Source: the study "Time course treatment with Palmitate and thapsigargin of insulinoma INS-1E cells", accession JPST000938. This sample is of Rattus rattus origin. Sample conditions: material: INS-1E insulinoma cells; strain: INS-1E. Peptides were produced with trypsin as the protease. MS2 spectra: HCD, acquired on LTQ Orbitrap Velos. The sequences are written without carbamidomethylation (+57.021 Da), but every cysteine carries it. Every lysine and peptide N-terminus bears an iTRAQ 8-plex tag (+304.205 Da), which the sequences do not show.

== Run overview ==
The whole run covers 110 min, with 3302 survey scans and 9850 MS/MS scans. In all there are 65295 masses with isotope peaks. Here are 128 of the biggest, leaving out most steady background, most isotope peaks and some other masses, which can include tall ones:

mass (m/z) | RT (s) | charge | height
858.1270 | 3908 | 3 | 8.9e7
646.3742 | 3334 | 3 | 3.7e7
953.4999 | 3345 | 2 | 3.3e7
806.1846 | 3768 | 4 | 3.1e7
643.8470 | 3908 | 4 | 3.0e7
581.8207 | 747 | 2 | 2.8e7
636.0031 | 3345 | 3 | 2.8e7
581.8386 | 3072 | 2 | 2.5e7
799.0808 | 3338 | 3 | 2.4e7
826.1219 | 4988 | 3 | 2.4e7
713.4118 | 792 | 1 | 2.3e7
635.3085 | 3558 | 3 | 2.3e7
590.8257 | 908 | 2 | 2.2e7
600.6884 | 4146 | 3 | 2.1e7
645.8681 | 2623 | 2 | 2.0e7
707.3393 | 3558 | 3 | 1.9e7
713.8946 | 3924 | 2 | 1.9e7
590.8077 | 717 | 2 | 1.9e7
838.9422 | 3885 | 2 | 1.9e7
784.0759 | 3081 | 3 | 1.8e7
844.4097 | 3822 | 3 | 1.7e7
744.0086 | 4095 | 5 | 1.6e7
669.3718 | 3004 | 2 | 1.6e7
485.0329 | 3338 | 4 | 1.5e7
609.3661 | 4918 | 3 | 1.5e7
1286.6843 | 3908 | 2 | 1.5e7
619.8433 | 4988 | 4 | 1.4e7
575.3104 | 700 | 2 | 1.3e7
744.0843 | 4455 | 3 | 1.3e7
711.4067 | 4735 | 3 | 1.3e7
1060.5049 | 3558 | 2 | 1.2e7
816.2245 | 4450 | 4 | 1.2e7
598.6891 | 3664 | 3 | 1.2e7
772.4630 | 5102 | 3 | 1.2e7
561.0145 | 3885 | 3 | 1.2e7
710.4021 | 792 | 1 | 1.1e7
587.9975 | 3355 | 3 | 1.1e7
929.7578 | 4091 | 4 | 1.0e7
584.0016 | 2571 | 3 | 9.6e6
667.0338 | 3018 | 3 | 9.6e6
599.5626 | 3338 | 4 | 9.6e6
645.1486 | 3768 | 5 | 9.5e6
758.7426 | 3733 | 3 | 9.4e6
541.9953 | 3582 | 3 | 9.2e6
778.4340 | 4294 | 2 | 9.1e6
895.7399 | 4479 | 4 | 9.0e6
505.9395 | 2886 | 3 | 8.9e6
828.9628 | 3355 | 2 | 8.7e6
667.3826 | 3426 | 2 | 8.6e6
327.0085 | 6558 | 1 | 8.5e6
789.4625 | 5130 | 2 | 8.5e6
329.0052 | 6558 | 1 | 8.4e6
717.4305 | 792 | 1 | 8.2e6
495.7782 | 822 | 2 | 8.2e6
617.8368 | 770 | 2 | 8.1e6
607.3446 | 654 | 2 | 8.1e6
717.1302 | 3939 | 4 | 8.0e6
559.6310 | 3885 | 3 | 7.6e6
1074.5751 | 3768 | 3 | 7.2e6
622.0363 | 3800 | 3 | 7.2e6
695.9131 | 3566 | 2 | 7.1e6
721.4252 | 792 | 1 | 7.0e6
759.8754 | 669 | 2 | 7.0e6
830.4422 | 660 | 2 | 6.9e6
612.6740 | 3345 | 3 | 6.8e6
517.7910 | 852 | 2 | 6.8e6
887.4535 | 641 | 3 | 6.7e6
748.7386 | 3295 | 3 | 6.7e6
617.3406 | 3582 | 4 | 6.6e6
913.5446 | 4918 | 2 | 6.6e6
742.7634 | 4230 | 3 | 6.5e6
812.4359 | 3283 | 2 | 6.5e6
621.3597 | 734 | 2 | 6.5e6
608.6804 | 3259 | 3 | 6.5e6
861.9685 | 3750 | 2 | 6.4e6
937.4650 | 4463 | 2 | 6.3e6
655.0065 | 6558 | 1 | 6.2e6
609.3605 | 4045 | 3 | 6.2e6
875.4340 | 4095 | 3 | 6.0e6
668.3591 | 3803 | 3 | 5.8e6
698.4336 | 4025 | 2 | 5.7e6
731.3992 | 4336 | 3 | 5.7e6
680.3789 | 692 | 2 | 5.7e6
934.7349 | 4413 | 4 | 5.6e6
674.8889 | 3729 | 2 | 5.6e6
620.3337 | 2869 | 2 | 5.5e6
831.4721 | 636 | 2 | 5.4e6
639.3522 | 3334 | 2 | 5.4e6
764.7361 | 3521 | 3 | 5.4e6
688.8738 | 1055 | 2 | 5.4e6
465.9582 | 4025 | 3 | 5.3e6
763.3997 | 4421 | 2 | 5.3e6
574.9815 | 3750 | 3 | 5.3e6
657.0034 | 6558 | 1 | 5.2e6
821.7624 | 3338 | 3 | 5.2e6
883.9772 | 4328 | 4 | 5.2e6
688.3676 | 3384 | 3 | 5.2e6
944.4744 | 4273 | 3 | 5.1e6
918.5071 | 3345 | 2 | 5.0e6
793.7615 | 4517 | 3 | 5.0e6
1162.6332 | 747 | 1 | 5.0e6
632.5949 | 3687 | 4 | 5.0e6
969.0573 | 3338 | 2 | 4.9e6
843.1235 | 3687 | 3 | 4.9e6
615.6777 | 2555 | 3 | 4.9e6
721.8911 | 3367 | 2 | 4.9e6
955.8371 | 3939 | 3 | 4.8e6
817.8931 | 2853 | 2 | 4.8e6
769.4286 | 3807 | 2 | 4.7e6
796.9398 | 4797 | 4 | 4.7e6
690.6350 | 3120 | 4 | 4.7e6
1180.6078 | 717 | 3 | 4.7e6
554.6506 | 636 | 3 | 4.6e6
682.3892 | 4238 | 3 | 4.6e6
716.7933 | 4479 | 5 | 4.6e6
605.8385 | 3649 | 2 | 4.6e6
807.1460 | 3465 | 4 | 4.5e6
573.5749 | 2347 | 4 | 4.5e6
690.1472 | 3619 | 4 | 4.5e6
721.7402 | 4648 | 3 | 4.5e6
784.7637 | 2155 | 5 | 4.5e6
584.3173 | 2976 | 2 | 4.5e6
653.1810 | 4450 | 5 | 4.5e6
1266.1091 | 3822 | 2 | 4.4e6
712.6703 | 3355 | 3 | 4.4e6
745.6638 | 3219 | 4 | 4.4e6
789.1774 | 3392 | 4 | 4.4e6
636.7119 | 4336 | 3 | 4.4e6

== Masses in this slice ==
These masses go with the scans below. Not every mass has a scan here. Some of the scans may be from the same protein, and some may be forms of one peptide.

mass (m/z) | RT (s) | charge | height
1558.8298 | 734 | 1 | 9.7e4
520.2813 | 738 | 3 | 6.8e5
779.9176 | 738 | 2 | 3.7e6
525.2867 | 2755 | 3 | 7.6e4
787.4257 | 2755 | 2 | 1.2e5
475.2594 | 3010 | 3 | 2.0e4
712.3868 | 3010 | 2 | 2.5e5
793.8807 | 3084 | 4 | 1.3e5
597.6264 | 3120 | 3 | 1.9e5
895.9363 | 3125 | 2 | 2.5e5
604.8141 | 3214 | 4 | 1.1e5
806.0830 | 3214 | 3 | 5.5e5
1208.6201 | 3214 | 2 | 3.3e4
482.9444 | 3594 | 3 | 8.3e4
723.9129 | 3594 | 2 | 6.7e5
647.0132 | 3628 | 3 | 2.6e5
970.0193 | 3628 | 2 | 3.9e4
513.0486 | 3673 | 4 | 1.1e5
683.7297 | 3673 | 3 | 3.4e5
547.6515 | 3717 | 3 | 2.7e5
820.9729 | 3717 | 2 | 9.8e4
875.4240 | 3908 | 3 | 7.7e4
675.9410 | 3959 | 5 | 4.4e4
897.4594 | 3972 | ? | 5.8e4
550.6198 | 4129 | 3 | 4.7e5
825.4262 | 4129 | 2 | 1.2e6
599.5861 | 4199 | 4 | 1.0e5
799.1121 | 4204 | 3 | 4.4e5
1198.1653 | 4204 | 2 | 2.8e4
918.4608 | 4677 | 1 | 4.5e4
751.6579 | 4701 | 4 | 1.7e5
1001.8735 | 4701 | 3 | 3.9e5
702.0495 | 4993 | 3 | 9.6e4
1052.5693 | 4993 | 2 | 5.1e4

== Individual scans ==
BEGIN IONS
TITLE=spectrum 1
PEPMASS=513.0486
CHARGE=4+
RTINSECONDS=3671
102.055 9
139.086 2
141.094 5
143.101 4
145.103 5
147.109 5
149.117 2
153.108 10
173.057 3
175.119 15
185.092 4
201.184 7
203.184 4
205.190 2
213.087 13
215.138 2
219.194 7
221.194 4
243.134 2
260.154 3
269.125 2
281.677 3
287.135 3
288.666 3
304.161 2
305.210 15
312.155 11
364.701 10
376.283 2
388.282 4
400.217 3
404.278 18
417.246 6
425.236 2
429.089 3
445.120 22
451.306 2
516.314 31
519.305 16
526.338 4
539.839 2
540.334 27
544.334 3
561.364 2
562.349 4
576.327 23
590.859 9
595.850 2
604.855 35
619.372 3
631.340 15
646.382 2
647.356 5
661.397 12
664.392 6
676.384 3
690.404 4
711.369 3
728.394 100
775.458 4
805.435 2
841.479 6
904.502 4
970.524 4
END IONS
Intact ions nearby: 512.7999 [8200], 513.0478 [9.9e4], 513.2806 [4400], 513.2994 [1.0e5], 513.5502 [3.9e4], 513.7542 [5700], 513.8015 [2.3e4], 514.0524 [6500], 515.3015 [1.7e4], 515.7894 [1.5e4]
Assigned peaks:
175.119,y1 +R
304.161,y2 +E
417.246,y3 +L
516.314,y4 +V
631.340,y5 +D
728.394,y6 +P
364.701,y6(2+)
841.479,y7 +L
970.524,y8 +E
404.278,b1 +V
519.305,b2 +D
576.327,b3 +G
647.356,b4 +A
540.334,b5(2+) +K
604.855,b6(2+) +E
661.397,b7(2+) +L
287.135,y2-NH3
400.217,y3-NH3
711.369,y6-NH3
595.850,b6-H2O(2+)
376.283,a1
619.372,a4
173.057,int. DG
185.092,int. PD-CO
213.087,int. PD
215.138,int. EL-CO
243.134,int. EL
312.155,int. PDV
425.236,int. LPDV
544.334,int. KE-H2O
561.364,int. GAK
562.349,int. KE
676.384,int. DGAK
690.404,int. GAKE
102.055,imm(E)
305.210,cleaved tag
Proposed peptide: VDGAKELPDVLER (firm, 99%)

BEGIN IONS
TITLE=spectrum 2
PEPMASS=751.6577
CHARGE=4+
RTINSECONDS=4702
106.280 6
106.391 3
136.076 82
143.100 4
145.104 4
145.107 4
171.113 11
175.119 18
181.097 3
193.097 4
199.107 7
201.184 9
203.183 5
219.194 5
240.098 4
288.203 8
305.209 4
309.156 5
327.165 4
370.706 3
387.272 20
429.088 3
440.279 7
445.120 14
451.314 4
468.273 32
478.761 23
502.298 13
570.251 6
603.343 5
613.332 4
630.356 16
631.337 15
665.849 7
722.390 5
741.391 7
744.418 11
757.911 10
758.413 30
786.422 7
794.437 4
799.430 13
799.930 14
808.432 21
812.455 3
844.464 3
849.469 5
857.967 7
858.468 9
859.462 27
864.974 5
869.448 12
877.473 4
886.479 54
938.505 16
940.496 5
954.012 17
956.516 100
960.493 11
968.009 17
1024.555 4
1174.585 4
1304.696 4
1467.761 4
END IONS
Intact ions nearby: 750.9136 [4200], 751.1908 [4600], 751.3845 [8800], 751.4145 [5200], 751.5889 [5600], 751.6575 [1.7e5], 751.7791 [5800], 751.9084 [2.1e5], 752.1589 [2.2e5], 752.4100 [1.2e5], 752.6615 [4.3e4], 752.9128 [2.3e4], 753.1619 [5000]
Assigned peaks:
175.119,y1 +R
288.203,y2 +L
387.272,y3 +V
502.298,y4 +D
630.356,y5 +Q
758.413,y6 +Q
859.462,y7 +T
956.516,y8 +P
478.761,y8(2+)
468.273,b1 +Y
631.337,b2 +Y
744.418,b3 +L
960.493,b5 +TD
1174.585,b7 +VD
665.849,b8(2+) +R
722.390,b9(2+) +I
757.911,b10(2+) +A
808.432,b11(2+) +T
857.967,b12(2+) +V
886.479,b13(2+) +G
968.009,b14(2+) +Y
1024.555,b15(2+) +L
741.391,y6-NH3
370.706,y6-H2O(2+)
938.505,y8-H2O
613.332,b2-H2O
799.430,b11-H2O(2+)
877.473,b13-H2O(2+)
440.279,a1
603.343,a2
171.113,int. PT-CO
181.097,int. PT-H2O
199.107,int. PT
309.156,int. PTQ-H2O
327.165,int. PTQ
570.251,int. PTQQD
136.076,imm(Y)
305.209,cleaved tag
799.930,b11-H2O(2+)+i
858.468,b12(2+)+i
Proposed peptide: YYLTDVDRIATVGYLPTQQDVLR (firm, 99%)

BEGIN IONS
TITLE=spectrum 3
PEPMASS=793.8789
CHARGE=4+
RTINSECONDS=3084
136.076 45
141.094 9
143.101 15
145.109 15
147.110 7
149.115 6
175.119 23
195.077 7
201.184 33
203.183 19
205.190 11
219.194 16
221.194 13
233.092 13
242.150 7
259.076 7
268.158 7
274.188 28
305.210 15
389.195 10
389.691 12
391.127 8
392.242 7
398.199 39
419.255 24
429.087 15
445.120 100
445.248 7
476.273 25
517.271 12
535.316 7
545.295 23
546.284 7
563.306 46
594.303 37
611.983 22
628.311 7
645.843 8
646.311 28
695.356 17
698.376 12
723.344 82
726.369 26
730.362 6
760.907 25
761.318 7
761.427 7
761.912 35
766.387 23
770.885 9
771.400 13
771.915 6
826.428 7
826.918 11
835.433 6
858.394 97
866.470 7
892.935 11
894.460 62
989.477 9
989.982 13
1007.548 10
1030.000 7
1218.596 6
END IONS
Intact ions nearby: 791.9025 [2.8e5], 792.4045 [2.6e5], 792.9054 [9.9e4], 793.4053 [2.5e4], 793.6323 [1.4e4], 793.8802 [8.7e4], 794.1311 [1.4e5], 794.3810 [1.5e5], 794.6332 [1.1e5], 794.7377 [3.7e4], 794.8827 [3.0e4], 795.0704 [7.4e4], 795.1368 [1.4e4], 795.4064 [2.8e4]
Assigned peaks: none made
Proposed peptide: unknown

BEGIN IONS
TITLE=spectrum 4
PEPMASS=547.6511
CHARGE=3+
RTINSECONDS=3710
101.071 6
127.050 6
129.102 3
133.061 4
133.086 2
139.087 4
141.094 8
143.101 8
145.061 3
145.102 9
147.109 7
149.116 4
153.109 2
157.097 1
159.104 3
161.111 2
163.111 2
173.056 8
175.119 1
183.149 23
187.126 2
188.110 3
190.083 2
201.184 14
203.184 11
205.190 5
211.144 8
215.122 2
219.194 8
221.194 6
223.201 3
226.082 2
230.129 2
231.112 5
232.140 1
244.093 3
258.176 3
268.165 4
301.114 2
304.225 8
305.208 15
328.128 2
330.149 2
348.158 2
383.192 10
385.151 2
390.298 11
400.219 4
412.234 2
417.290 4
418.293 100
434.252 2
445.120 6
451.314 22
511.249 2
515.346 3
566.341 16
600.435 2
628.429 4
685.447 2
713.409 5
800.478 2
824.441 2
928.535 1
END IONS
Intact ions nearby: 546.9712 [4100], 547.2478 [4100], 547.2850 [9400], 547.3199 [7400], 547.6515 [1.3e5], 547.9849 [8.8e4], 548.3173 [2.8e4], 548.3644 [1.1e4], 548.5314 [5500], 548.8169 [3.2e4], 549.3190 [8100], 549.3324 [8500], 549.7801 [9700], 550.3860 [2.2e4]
Assigned peaks:
451.314,y1 +K
566.341,y2 +D
713.409,y3 +F
418.293,b1 +L
515.346,b2 +P
628.429,b3 +I
685.447,b4 +G
800.478,b5 +D
928.535,b6 +Q
824.441,y4-NH3
412.234,y4-H2O(2+)
390.298,a1
600.435,a3
145.061,int. GD-CO
173.056,int. GD
183.149,int. PI-CO
211.144,int. PI
244.093,int. DQ
268.165,int. PIG
301.114,int. GDQ
383.192,int. PIGD
511.249,int. PIGDQ
101.071,imm(Q)
305.208,cleaved tag
Proposed peptide: LPIGDQFDK (firm, 99%)

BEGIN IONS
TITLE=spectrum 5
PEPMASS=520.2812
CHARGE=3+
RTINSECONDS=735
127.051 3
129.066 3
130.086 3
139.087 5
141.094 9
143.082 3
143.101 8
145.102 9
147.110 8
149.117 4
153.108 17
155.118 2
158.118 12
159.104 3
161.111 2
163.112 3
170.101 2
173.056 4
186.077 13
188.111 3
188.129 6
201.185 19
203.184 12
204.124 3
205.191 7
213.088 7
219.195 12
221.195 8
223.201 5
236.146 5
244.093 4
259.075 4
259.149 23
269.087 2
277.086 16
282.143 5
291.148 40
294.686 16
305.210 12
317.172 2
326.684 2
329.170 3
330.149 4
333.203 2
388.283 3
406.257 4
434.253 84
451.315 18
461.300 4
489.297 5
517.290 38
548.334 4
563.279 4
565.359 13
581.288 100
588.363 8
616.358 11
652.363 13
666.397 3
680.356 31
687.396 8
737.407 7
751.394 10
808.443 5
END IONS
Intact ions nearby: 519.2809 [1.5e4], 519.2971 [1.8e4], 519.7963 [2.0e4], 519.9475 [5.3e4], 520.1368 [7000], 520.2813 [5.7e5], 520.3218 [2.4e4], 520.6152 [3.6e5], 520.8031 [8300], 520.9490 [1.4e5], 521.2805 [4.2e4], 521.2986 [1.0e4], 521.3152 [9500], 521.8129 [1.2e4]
Assigned peaks:
451.315,y1 +K
565.359,y2 +N
737.407,y4 +GD
808.443,y5 +A
434.253,b1 +E
581.288,b2 +M(+15.99)
680.356,b3 +V
751.394,b4 +A
548.334,y2-NH3
517.290,b2-CH4SO
616.358,b3-CH4SO
687.396,b4-CH4SO
406.257,a1
652.363,a3
129.066,int. AG
143.082,int. AA
173.056,int. GD
244.093,int. AGD
305.210,cleaved tag
Proposed peptide: EM(+15.99)VAAGDNK (firm, 99%)

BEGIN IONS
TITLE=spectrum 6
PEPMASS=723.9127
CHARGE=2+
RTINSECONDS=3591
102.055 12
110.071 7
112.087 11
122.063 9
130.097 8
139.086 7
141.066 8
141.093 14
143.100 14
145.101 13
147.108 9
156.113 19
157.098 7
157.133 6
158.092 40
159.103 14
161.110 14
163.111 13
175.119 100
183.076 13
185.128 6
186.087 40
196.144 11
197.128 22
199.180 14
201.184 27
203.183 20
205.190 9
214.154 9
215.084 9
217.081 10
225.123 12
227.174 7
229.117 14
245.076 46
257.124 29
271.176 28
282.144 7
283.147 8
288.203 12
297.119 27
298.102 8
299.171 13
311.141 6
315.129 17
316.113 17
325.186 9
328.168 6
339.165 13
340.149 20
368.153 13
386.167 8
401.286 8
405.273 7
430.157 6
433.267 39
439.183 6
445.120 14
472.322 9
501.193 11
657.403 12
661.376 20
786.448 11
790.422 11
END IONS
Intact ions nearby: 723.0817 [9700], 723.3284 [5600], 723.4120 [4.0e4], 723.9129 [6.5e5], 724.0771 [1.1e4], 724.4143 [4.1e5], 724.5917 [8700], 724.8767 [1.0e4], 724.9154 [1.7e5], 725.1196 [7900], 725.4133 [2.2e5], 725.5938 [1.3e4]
Assigned peaks:
175.119,y1 +R
288.203,y2 +L
401.286,y3 +L
472.322,y4 +A
657.403,y6 +AN
786.448,y7 +E
433.267,b1 +Q
661.376,b3 +LD
790.422,b4 +E
158.092,y1-NH3
271.176,y2-NH3
405.273,a1
257.124,int. ANA
297.119,int. EAN-H2O
298.102,int. DEA-H2O
299.171,int. NAL
315.129,int. EAN
316.113,int. DEA
386.167,int. EANA
430.157,int. DEAN
102.055,imm(E)
112.087,imm(R-NH3)
Proposed peptide: QLDEANALLR (firm, 99%)

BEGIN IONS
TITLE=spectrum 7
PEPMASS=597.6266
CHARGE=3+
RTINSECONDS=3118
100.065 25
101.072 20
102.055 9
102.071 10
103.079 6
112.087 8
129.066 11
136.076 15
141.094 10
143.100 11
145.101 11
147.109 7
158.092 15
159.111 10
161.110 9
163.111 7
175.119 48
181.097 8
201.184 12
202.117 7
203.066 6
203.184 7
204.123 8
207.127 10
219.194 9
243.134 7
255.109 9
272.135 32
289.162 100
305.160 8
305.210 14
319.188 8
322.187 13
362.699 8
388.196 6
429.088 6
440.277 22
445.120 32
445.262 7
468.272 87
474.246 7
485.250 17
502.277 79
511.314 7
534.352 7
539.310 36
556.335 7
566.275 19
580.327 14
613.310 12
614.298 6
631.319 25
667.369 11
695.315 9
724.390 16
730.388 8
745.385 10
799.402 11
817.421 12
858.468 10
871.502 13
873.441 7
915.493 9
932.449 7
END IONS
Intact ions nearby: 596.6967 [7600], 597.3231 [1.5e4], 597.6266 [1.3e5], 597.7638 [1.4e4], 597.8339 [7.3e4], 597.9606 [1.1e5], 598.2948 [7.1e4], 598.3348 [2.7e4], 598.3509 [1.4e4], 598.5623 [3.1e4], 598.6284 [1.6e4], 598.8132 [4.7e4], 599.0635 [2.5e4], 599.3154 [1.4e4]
Assigned peaks:
175.119,y1 +R
322.187,y2 +F
566.275,y4 +PM(+15.99)
695.315,y5 +E
468.272,b1 +Y
539.310,b2 +A
667.369,b3 +Q
724.390,b4 +G
158.092,y1-NH3
305.160,y2-NH3
502.277,y4-CH4SO
631.319,y5-CH4SO
730.388,y6-CH4SO
817.421,y7-CH4SO
932.449,y8-CH4SO
440.277,a1
511.314,a2
101.072,imm(Q)
102.055,imm(E)
112.087,imm(R-NH3)
136.076,imm(Y)
305.210,cleaved tag
Proposed peptide: YAQGADSVEPM(+15.99)FR (firm, 99%)

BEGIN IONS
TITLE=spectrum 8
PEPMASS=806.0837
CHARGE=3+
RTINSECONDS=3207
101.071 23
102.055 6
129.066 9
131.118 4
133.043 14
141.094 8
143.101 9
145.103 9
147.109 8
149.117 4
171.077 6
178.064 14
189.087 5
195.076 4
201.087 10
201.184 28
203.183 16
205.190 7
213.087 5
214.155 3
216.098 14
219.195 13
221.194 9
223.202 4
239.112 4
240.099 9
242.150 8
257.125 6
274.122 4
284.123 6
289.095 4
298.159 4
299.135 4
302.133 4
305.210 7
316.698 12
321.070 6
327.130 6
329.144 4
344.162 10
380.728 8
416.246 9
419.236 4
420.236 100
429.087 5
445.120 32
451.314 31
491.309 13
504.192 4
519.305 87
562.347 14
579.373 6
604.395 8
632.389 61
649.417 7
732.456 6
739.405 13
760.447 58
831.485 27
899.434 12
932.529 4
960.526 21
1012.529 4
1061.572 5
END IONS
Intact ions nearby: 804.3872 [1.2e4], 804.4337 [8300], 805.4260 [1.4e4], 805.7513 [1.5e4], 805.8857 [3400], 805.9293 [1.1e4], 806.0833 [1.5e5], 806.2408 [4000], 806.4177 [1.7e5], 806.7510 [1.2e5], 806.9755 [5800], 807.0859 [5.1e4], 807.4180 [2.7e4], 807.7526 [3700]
Assigned peaks:
451.314,y1 +K
579.373,y2 +Q
739.405,y3 +C
899.434,y4 +C
420.236,b1 +D
519.305,b2 +V
632.389,b3 +L
760.447,b4 +Q
831.485,b5 +A
960.526,b6 +E
1061.572,b7 +T
562.347,y2-NH3
491.309,a2
604.395,a3
732.456,a4
932.529,a6
171.077,int. TS-H2O
189.087,int. TS
201.087,int. AE
214.155,int. LQ-CO
216.098,int. SQ
242.150,int. LQ
257.125,int. QQ
274.122,int. LC
284.123,int. AET-H2O
289.095,int. CQ
302.133,int. AET
321.070,int. CC
329.144,int. QAE
101.071,imm(Q)
102.055,imm(E)
133.043,imm(C(cam))
305.210,cleaved tag
Proposed peptide: DVLQAETSQQLCCQK (firm, 99%)

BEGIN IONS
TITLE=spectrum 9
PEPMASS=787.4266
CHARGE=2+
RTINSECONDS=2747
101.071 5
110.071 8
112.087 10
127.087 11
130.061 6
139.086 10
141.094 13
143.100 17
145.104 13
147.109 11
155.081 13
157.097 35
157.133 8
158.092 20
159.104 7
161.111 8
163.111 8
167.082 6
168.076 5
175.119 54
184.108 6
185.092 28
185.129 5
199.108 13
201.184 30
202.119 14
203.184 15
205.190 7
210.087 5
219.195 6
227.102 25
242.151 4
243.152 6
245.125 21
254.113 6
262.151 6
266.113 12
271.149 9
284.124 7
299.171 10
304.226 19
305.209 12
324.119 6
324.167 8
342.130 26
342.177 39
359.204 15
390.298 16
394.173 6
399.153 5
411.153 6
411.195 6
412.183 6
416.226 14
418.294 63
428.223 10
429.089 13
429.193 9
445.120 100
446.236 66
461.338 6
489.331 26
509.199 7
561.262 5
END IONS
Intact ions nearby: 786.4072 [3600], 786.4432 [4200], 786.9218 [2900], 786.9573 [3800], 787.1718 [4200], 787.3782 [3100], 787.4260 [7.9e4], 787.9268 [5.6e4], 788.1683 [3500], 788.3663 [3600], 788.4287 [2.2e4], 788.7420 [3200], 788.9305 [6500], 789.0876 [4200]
Assigned peaks:
175.119,y1 +R
262.151,y2 +S
359.204,y3 +P
446.236,y4 +S
561.262,y5 +D
418.294,b1 +L
489.331,b2 +A
158.092,y1-NH3
245.125,y2-NH3
342.177,y3-NH3
428.223,y4-H2O
390.298,a1
461.338,a2
266.113,int. GPE-H2O
284.124,int. GPE
299.171,int. IQG
324.119,int. PED-H2O
342.130,int. PED
399.153,int. GPED
412.183,int. QGPE
101.071,imm(Q)
112.087,imm(R-NH3)
305.209,cleaved tag
Proposed peptide: LAIQGPEDSPSR (firm, 99%)

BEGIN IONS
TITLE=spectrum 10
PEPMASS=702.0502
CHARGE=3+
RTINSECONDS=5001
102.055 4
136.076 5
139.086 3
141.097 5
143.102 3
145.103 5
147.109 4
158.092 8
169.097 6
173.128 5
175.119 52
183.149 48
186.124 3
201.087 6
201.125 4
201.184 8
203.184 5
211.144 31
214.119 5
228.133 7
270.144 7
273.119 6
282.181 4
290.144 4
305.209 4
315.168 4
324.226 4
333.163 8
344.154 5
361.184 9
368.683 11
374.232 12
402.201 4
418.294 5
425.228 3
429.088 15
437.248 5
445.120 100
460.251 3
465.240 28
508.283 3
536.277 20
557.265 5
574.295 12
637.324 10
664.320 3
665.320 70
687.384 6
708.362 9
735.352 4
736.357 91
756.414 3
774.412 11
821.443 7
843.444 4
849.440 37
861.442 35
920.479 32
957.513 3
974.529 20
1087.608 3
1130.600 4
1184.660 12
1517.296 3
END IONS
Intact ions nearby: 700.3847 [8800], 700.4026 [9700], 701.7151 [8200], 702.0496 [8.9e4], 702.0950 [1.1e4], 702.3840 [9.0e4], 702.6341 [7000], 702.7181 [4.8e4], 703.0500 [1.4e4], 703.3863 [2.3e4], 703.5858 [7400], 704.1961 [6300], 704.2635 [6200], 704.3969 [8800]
Assigned peaks:
175.119,y1 +R
290.144,y2 +D
361.184,y3 +A
460.251,y4 +V
574.295,y5 +N
687.384,y6 +L
774.412,y7 +S
861.442,y8 +S
974.529,y9 +L
1087.608,y10 +L
1184.660,y11 +P
465.240,b1 +C
536.277,b2 +A
665.320,b3 +E
736.357,b4 +A
849.440,b5 +L
920.479,b6 +A
1130.600,b8 +PL
158.092,y1-NH3
273.119,y2-NH3
344.154,y3-NH3
557.265,y5-NH3
756.414,y7-H2O
843.444,y8-H2O
957.513,y9-NH3
437.248,a1
508.283,a2
637.324,a3
708.362,a4
821.443,a5
169.097,int. AP
173.128,int. LS-CO
183.149,int. PL-CO
186.124,int. NV-CO
201.087,int. AE
201.125,int. LS
211.144,int. PL
214.119,int. NV
228.133,int. LN
282.181,int. LAP
315.168,int. SLN
324.226,int. PLL
402.201,int. SSLN
102.055,imm(E)
305.209,cleaved tag
Proposed peptide: CAEALAPLLSSLNVADR (firm, 99%)

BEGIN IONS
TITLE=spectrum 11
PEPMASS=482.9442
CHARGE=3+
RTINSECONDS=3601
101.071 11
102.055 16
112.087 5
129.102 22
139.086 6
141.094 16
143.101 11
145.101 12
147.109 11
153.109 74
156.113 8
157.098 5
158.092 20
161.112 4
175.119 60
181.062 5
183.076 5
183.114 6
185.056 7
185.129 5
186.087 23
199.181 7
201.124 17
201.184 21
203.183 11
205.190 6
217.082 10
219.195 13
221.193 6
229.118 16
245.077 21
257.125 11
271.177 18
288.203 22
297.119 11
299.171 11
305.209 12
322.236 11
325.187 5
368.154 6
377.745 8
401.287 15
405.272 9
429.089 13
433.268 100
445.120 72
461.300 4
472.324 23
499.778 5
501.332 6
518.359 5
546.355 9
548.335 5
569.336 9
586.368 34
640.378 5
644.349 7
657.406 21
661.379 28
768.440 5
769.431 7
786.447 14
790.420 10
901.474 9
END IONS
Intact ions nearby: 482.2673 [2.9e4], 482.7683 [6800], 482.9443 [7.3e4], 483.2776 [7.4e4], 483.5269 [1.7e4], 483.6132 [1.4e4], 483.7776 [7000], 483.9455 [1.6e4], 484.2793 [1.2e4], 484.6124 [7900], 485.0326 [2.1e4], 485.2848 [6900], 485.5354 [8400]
Same neutral mass as scan 6, in a different charge state and at about the same time. Shared peaks include that scan's b3, b4, y1, y2, y3, y4, y6 and y7.
Assigned peaks:
175.119,y1 +R
288.203,y2 +L
401.287,y3 +L
472.324,y4 +A
586.368,y5 +N
657.406,y6 +A
786.447,y7 +E
901.474,y8 +D
433.268,b1 +Q
546.355,b2 +L
661.379,b3 +D
790.420,b4 +E
158.092,y1-NH3
271.177,y2-NH3
569.336,y5-NH3
640.378,y6-NH3
768.440,y7-H2O
644.349,b3-NH3
405.272,a1
518.359,a2
185.129,int. AL
186.087,int. AN
201.124,int. LD-CO
217.082,int. DE-CO
229.118,int. LD
245.077,int. DE
257.125,int. ANA
299.171,int. NAL
101.071,imm(Q)
102.055,imm(E)
112.087,imm(R-NH3)
305.209,cleaved tag
Proposed peptide: QLDEANALLR (firm, 99%)

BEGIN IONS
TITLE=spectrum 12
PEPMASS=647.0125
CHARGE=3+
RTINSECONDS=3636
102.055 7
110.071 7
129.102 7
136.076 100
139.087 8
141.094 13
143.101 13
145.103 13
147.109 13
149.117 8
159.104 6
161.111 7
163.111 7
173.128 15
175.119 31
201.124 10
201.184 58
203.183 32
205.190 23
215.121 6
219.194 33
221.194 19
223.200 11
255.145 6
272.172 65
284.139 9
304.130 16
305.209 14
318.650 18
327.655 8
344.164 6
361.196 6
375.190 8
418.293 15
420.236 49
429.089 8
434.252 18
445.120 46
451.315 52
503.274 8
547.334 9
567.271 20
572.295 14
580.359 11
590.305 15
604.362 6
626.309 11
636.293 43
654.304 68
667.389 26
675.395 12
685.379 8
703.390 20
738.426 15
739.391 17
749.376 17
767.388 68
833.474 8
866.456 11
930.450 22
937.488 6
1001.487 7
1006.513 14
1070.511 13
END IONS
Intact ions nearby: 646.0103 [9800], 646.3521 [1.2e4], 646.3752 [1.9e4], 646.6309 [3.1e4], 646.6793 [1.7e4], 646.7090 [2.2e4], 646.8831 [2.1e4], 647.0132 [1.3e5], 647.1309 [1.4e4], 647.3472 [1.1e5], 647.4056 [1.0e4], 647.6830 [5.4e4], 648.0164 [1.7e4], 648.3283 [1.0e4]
Assigned peaks:
451.315,y1 +K
580.359,y2 +E
667.389,y3 +S
738.426,y4 +A
420.236,b1 +D
567.271,b2 +M(+15.99)
654.304,b3 +S
767.388,b4 +L
930.450,b5 +Y
1001.487,b6 +A
503.274,b2-CH4SO
590.305,b3-CH4SO
636.293,b3-H2O
703.390,b4-CH4SO
749.376,b4-H2O
866.456,b5-CH4SO
937.488,b6-CH4SO
1070.511,b7-H2O
626.309,a3
739.391,a4
173.128,int. SL-CO
201.124,int. SL
102.055,imm(E)
136.076,imm(Y)
305.209,cleaved tag
Proposed peptide: DM(+15.99)SLYASLASEK (firm, 99%)

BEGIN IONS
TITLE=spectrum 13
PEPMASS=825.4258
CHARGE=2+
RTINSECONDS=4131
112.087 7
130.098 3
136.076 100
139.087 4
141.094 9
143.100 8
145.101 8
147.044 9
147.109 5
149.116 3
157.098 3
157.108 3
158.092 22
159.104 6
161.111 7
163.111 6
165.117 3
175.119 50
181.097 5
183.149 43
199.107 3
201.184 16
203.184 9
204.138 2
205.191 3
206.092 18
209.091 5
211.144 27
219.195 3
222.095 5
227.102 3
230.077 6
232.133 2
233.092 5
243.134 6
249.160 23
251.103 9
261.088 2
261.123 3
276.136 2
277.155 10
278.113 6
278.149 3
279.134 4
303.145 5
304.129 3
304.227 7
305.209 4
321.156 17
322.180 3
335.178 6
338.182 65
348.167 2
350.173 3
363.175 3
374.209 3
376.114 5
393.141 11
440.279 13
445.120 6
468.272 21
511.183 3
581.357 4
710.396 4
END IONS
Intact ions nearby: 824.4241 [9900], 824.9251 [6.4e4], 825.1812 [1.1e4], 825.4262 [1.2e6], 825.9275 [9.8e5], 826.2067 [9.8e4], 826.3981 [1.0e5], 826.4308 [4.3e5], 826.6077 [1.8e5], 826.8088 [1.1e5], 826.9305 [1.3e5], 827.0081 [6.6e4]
Assigned peaks:
175.119,y1 +R
338.182,y2 +Y
468.272,b1 +Y
581.357,b2 +L
710.396,b3 +E
157.108,y1-H2O
158.092,y1-NH3
321.156,y2-NH3
440.279,a1
183.149,int. PL-CO
199.107,int. EP-CO
209.091,int. EP-H2O
211.144,int. PL
227.102,int. EP
230.077,int. ND
243.134,int. LE
249.160,int. LY-CO
277.155,int. LY
278.113,int. YN
374.209,int. PLY
393.141,int. YND
112.087,imm(R-NH3)
136.076,imm(Y)
305.209,cleaved tag
Proposed peptide: YLEPLYNDYR (firm, 98%)

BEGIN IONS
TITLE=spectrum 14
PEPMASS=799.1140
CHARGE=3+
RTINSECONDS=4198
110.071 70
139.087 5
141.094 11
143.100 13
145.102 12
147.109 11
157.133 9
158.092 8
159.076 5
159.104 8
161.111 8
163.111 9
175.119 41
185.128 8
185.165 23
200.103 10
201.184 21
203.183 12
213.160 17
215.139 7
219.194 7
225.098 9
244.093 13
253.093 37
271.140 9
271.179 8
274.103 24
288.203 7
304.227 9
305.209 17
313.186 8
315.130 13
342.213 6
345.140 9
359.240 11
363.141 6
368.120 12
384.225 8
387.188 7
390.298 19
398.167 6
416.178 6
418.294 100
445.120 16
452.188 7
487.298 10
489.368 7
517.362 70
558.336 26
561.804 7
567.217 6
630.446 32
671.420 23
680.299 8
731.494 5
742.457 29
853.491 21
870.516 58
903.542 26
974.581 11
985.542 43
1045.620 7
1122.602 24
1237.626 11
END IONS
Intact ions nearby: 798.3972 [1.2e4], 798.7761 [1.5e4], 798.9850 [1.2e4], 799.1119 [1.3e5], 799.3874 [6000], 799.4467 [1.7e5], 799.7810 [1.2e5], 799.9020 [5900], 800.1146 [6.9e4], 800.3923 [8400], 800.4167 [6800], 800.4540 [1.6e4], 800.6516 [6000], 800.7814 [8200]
Assigned peaks:
175.119,y1 +R
288.203,y2 +I
359.240,y3 +A
487.298,y4 +Q
558.336,y5 +A
671.420,y6 +L
742.457,y7 +A
870.516,y8 +Q
985.542,y9 +D
1122.602,y10 +H
561.804,y10(2+)
1237.626,y11 +D
418.294,b1 +I
517.362,b2 +V
630.446,b3 +I
731.494,b4 +T
903.542,b6 +GD
974.581,b7 +A
1045.620,b8 +A
158.092,y1-NH3
271.179,y2-NH3
342.213,y3-NH3
853.491,y8-NH3
390.298,a1
489.368,a2
157.133,int. AL-CO
159.076,int. TG
185.128,int. AL
185.165,int. VI-CO
200.103,int. QA
213.160,int. VI
215.139,int. IT
225.098,int. DH-CO
244.093,int. DQ
253.093,int. DH
271.140,int. AQA
274.103,int. TGD
313.186,int. QAL
315.130,int. DQA
345.140,int. TGDA
368.120,int. DHD
384.225,int. QALA
387.188,int. ITGD
452.188,int. HDQA
110.071,imm(H)
305.209,cleaved tag
Proposed peptide: IVITGDAALDHDQALAQAIR (firm, 99%)

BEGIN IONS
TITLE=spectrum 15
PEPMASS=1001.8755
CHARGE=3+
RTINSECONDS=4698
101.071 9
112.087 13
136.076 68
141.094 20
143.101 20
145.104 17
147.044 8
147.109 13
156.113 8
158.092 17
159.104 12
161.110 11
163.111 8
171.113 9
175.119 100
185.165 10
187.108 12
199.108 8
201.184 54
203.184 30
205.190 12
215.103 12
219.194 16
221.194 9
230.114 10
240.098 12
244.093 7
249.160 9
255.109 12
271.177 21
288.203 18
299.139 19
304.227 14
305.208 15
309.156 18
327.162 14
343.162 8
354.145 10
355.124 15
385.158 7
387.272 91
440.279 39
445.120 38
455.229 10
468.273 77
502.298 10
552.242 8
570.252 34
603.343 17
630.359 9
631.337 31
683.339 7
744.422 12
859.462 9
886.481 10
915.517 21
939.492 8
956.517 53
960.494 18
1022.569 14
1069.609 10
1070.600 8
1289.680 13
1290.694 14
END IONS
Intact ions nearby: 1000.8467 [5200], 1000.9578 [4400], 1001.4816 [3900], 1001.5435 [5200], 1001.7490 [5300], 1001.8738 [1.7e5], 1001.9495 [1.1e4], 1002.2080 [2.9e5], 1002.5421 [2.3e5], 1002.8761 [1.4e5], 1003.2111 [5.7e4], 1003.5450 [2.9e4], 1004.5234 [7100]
Same neutral mass as scan 2, in a different charge state and at about the same time. Shared peaks include that scan's b13(2+), y1, y2, y3, y4, y5, y7 and y8.
Assigned peaks:
175.119,y1 +R
288.203,y2 +L
387.272,y3 +V
502.298,y4 +D
630.359,y5 +Q
859.462,y7 +TQ
956.517,y8 +P
1069.609,y9 +L
1289.680,y11 +GY
915.517,y16(2+)
1022.569,y18(2+) +VD
468.273,b1 +Y
631.337,b2 +Y
744.422,b3 +L
960.494,b5 +TD
886.481,b13(2+)
158.092,y1-NH3
271.177,y2-NH3
939.492,y8-NH3
440.279,a1
603.343,a2
171.113,int. PT-CO
187.108,int. DV-CO
199.108,int. PT
215.103,int. DV
230.114,int. TQ
244.093,int. QD
309.156,int. PTQ-H2O
327.162,int. PTQ
343.162,int. QDV
455.229,int. PTQQ
570.252,int. PTQQD
101.071,imm(Q)
112.087,imm(R-NH3)
136.076,imm(Y)
305.208,cleaved tag
1070.600,y9+i
1290.694,y11+i
Proposed peptide: YYLTDVDRIATVGYLPTQQDVLR (firm, 99%)

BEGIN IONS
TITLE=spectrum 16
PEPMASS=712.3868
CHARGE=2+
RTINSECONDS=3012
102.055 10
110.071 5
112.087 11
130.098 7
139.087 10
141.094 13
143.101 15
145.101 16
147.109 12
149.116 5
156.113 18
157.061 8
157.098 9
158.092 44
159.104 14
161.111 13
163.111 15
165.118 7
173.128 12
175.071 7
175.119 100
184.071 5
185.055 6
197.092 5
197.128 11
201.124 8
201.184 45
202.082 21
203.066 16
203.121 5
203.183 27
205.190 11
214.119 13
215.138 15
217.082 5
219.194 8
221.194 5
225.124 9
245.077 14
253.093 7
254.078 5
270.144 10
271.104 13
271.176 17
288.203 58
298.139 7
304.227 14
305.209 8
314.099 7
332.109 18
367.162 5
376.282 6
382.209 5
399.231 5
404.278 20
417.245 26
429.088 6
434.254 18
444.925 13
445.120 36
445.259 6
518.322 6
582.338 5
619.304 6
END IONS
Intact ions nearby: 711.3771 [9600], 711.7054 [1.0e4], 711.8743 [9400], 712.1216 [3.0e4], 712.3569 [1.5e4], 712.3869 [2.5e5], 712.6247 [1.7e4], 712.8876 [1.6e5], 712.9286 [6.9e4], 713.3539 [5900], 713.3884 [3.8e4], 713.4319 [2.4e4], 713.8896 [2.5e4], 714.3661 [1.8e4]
Assigned peaks:
175.119,y1 +R
288.203,y2 +L
417.245,y3 +E
619.304,y5 +SD
404.278,b1 +V
518.322,b2 +N
158.092,y1-NH3
271.176,y2-NH3
399.231,y3-H2O
376.282,a1
314.099,int. SDE-H2O
332.109,int. SDE
102.055,imm(E)
112.087,imm(R-NH3)
305.209,cleaved tag
Proposed peptide: VNSSLSDELR (firm, 99%)

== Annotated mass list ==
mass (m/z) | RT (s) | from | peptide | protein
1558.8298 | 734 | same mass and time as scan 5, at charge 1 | EM(+15.99)VAAGDNK | Gls
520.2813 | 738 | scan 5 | EM(+15.99)VAAGDNK | Gls
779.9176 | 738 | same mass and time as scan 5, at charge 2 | EM(+15.99)VAAGDNK | Gls
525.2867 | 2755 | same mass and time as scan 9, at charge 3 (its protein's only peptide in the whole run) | LAIQGPEDSPSR | Mlf2 (rests on one peptide)
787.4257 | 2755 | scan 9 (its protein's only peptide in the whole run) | LAIQGPEDSPSR | Mlf2 (rests on one peptide)
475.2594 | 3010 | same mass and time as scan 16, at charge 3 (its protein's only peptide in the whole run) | VNSSLSDELR | Git1 (rests on one peptide)
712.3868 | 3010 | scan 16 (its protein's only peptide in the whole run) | VNSSLSDELR | Git1 (rests on one peptide)
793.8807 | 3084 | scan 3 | unassigned | -
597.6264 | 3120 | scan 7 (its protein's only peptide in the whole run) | YAQGADSVEPM(+15.99)FR | Ago2 (rests on one peptide)
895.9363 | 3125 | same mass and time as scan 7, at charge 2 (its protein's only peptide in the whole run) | YAQGADSVEPM(+15.99)FR | Ago2 (rests on one peptide)
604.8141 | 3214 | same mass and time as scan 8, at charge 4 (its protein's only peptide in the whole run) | DVLQAETSQQLCCQK | Snx6 (rests on one peptide)
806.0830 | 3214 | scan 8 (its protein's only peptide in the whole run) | DVLQAETSQQLCCQK | Snx6 (rests on one peptide)
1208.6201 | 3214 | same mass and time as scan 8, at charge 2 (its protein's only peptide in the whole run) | DVLQAETSQQLCCQK | Snx6 (rests on one peptide)
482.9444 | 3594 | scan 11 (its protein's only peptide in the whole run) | QLDEANALLR | Rock2 (rests on one peptide)
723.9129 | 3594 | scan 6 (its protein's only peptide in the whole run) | QLDEANALLR | Rock2 (rests on one peptide)
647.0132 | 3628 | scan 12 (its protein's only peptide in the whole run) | DM(+15.99)SLYASLASEK | Map1b (rests on one peptide)
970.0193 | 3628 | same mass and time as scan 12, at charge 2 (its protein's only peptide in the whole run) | DM(+15.99)SLYASLASEK | Map1b (rests on one peptide)
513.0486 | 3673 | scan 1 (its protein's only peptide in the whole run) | VDGAKELPDVLER | Prep (rests on one peptide)
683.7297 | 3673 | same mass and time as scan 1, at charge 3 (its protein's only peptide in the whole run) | VDGAKELPDVLER | Prep (rests on one peptide)
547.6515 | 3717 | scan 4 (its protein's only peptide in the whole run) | LPIGDQFDK | Ndufaf4 (rests on one peptide)
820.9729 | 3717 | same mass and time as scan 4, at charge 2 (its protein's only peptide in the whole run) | LPIGDQFDK | Ndufaf4 (rests on one peptide)
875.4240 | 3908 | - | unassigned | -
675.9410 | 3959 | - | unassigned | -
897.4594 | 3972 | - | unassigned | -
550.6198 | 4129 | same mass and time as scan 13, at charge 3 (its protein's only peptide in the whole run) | YLEPLYNDYR | Prpf38a (rests on one peptide)
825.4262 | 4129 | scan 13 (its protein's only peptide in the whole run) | YLEPLYNDYR | Prpf38a (rests on one peptide)
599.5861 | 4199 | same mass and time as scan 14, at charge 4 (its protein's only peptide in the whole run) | IVITGDAALDHDQALAQAIR | Epb41l2 (rests on one peptide)
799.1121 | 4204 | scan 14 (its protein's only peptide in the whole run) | IVITGDAALDHDQALAQAIR | Epb41l2 (rests on one peptide)
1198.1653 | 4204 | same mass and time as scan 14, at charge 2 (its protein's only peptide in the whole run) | IVITGDAALDHDQALAQAIR | Epb41l2 (rests on one peptide)
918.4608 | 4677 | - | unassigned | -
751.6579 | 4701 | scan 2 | YYLTDVDRIATVGYLPTQQDVLR | Gna11
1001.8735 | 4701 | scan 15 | YYLTDVDRIATVGYLPTQQDVLR | Gna11
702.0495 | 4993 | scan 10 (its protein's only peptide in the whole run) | CAEALAPLLSSLNVADR | Ankrd52 (rests on one peptide)
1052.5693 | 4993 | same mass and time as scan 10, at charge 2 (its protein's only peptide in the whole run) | CAEALAPLLSSLNVADR | Ankrd52 (rests on one peptide)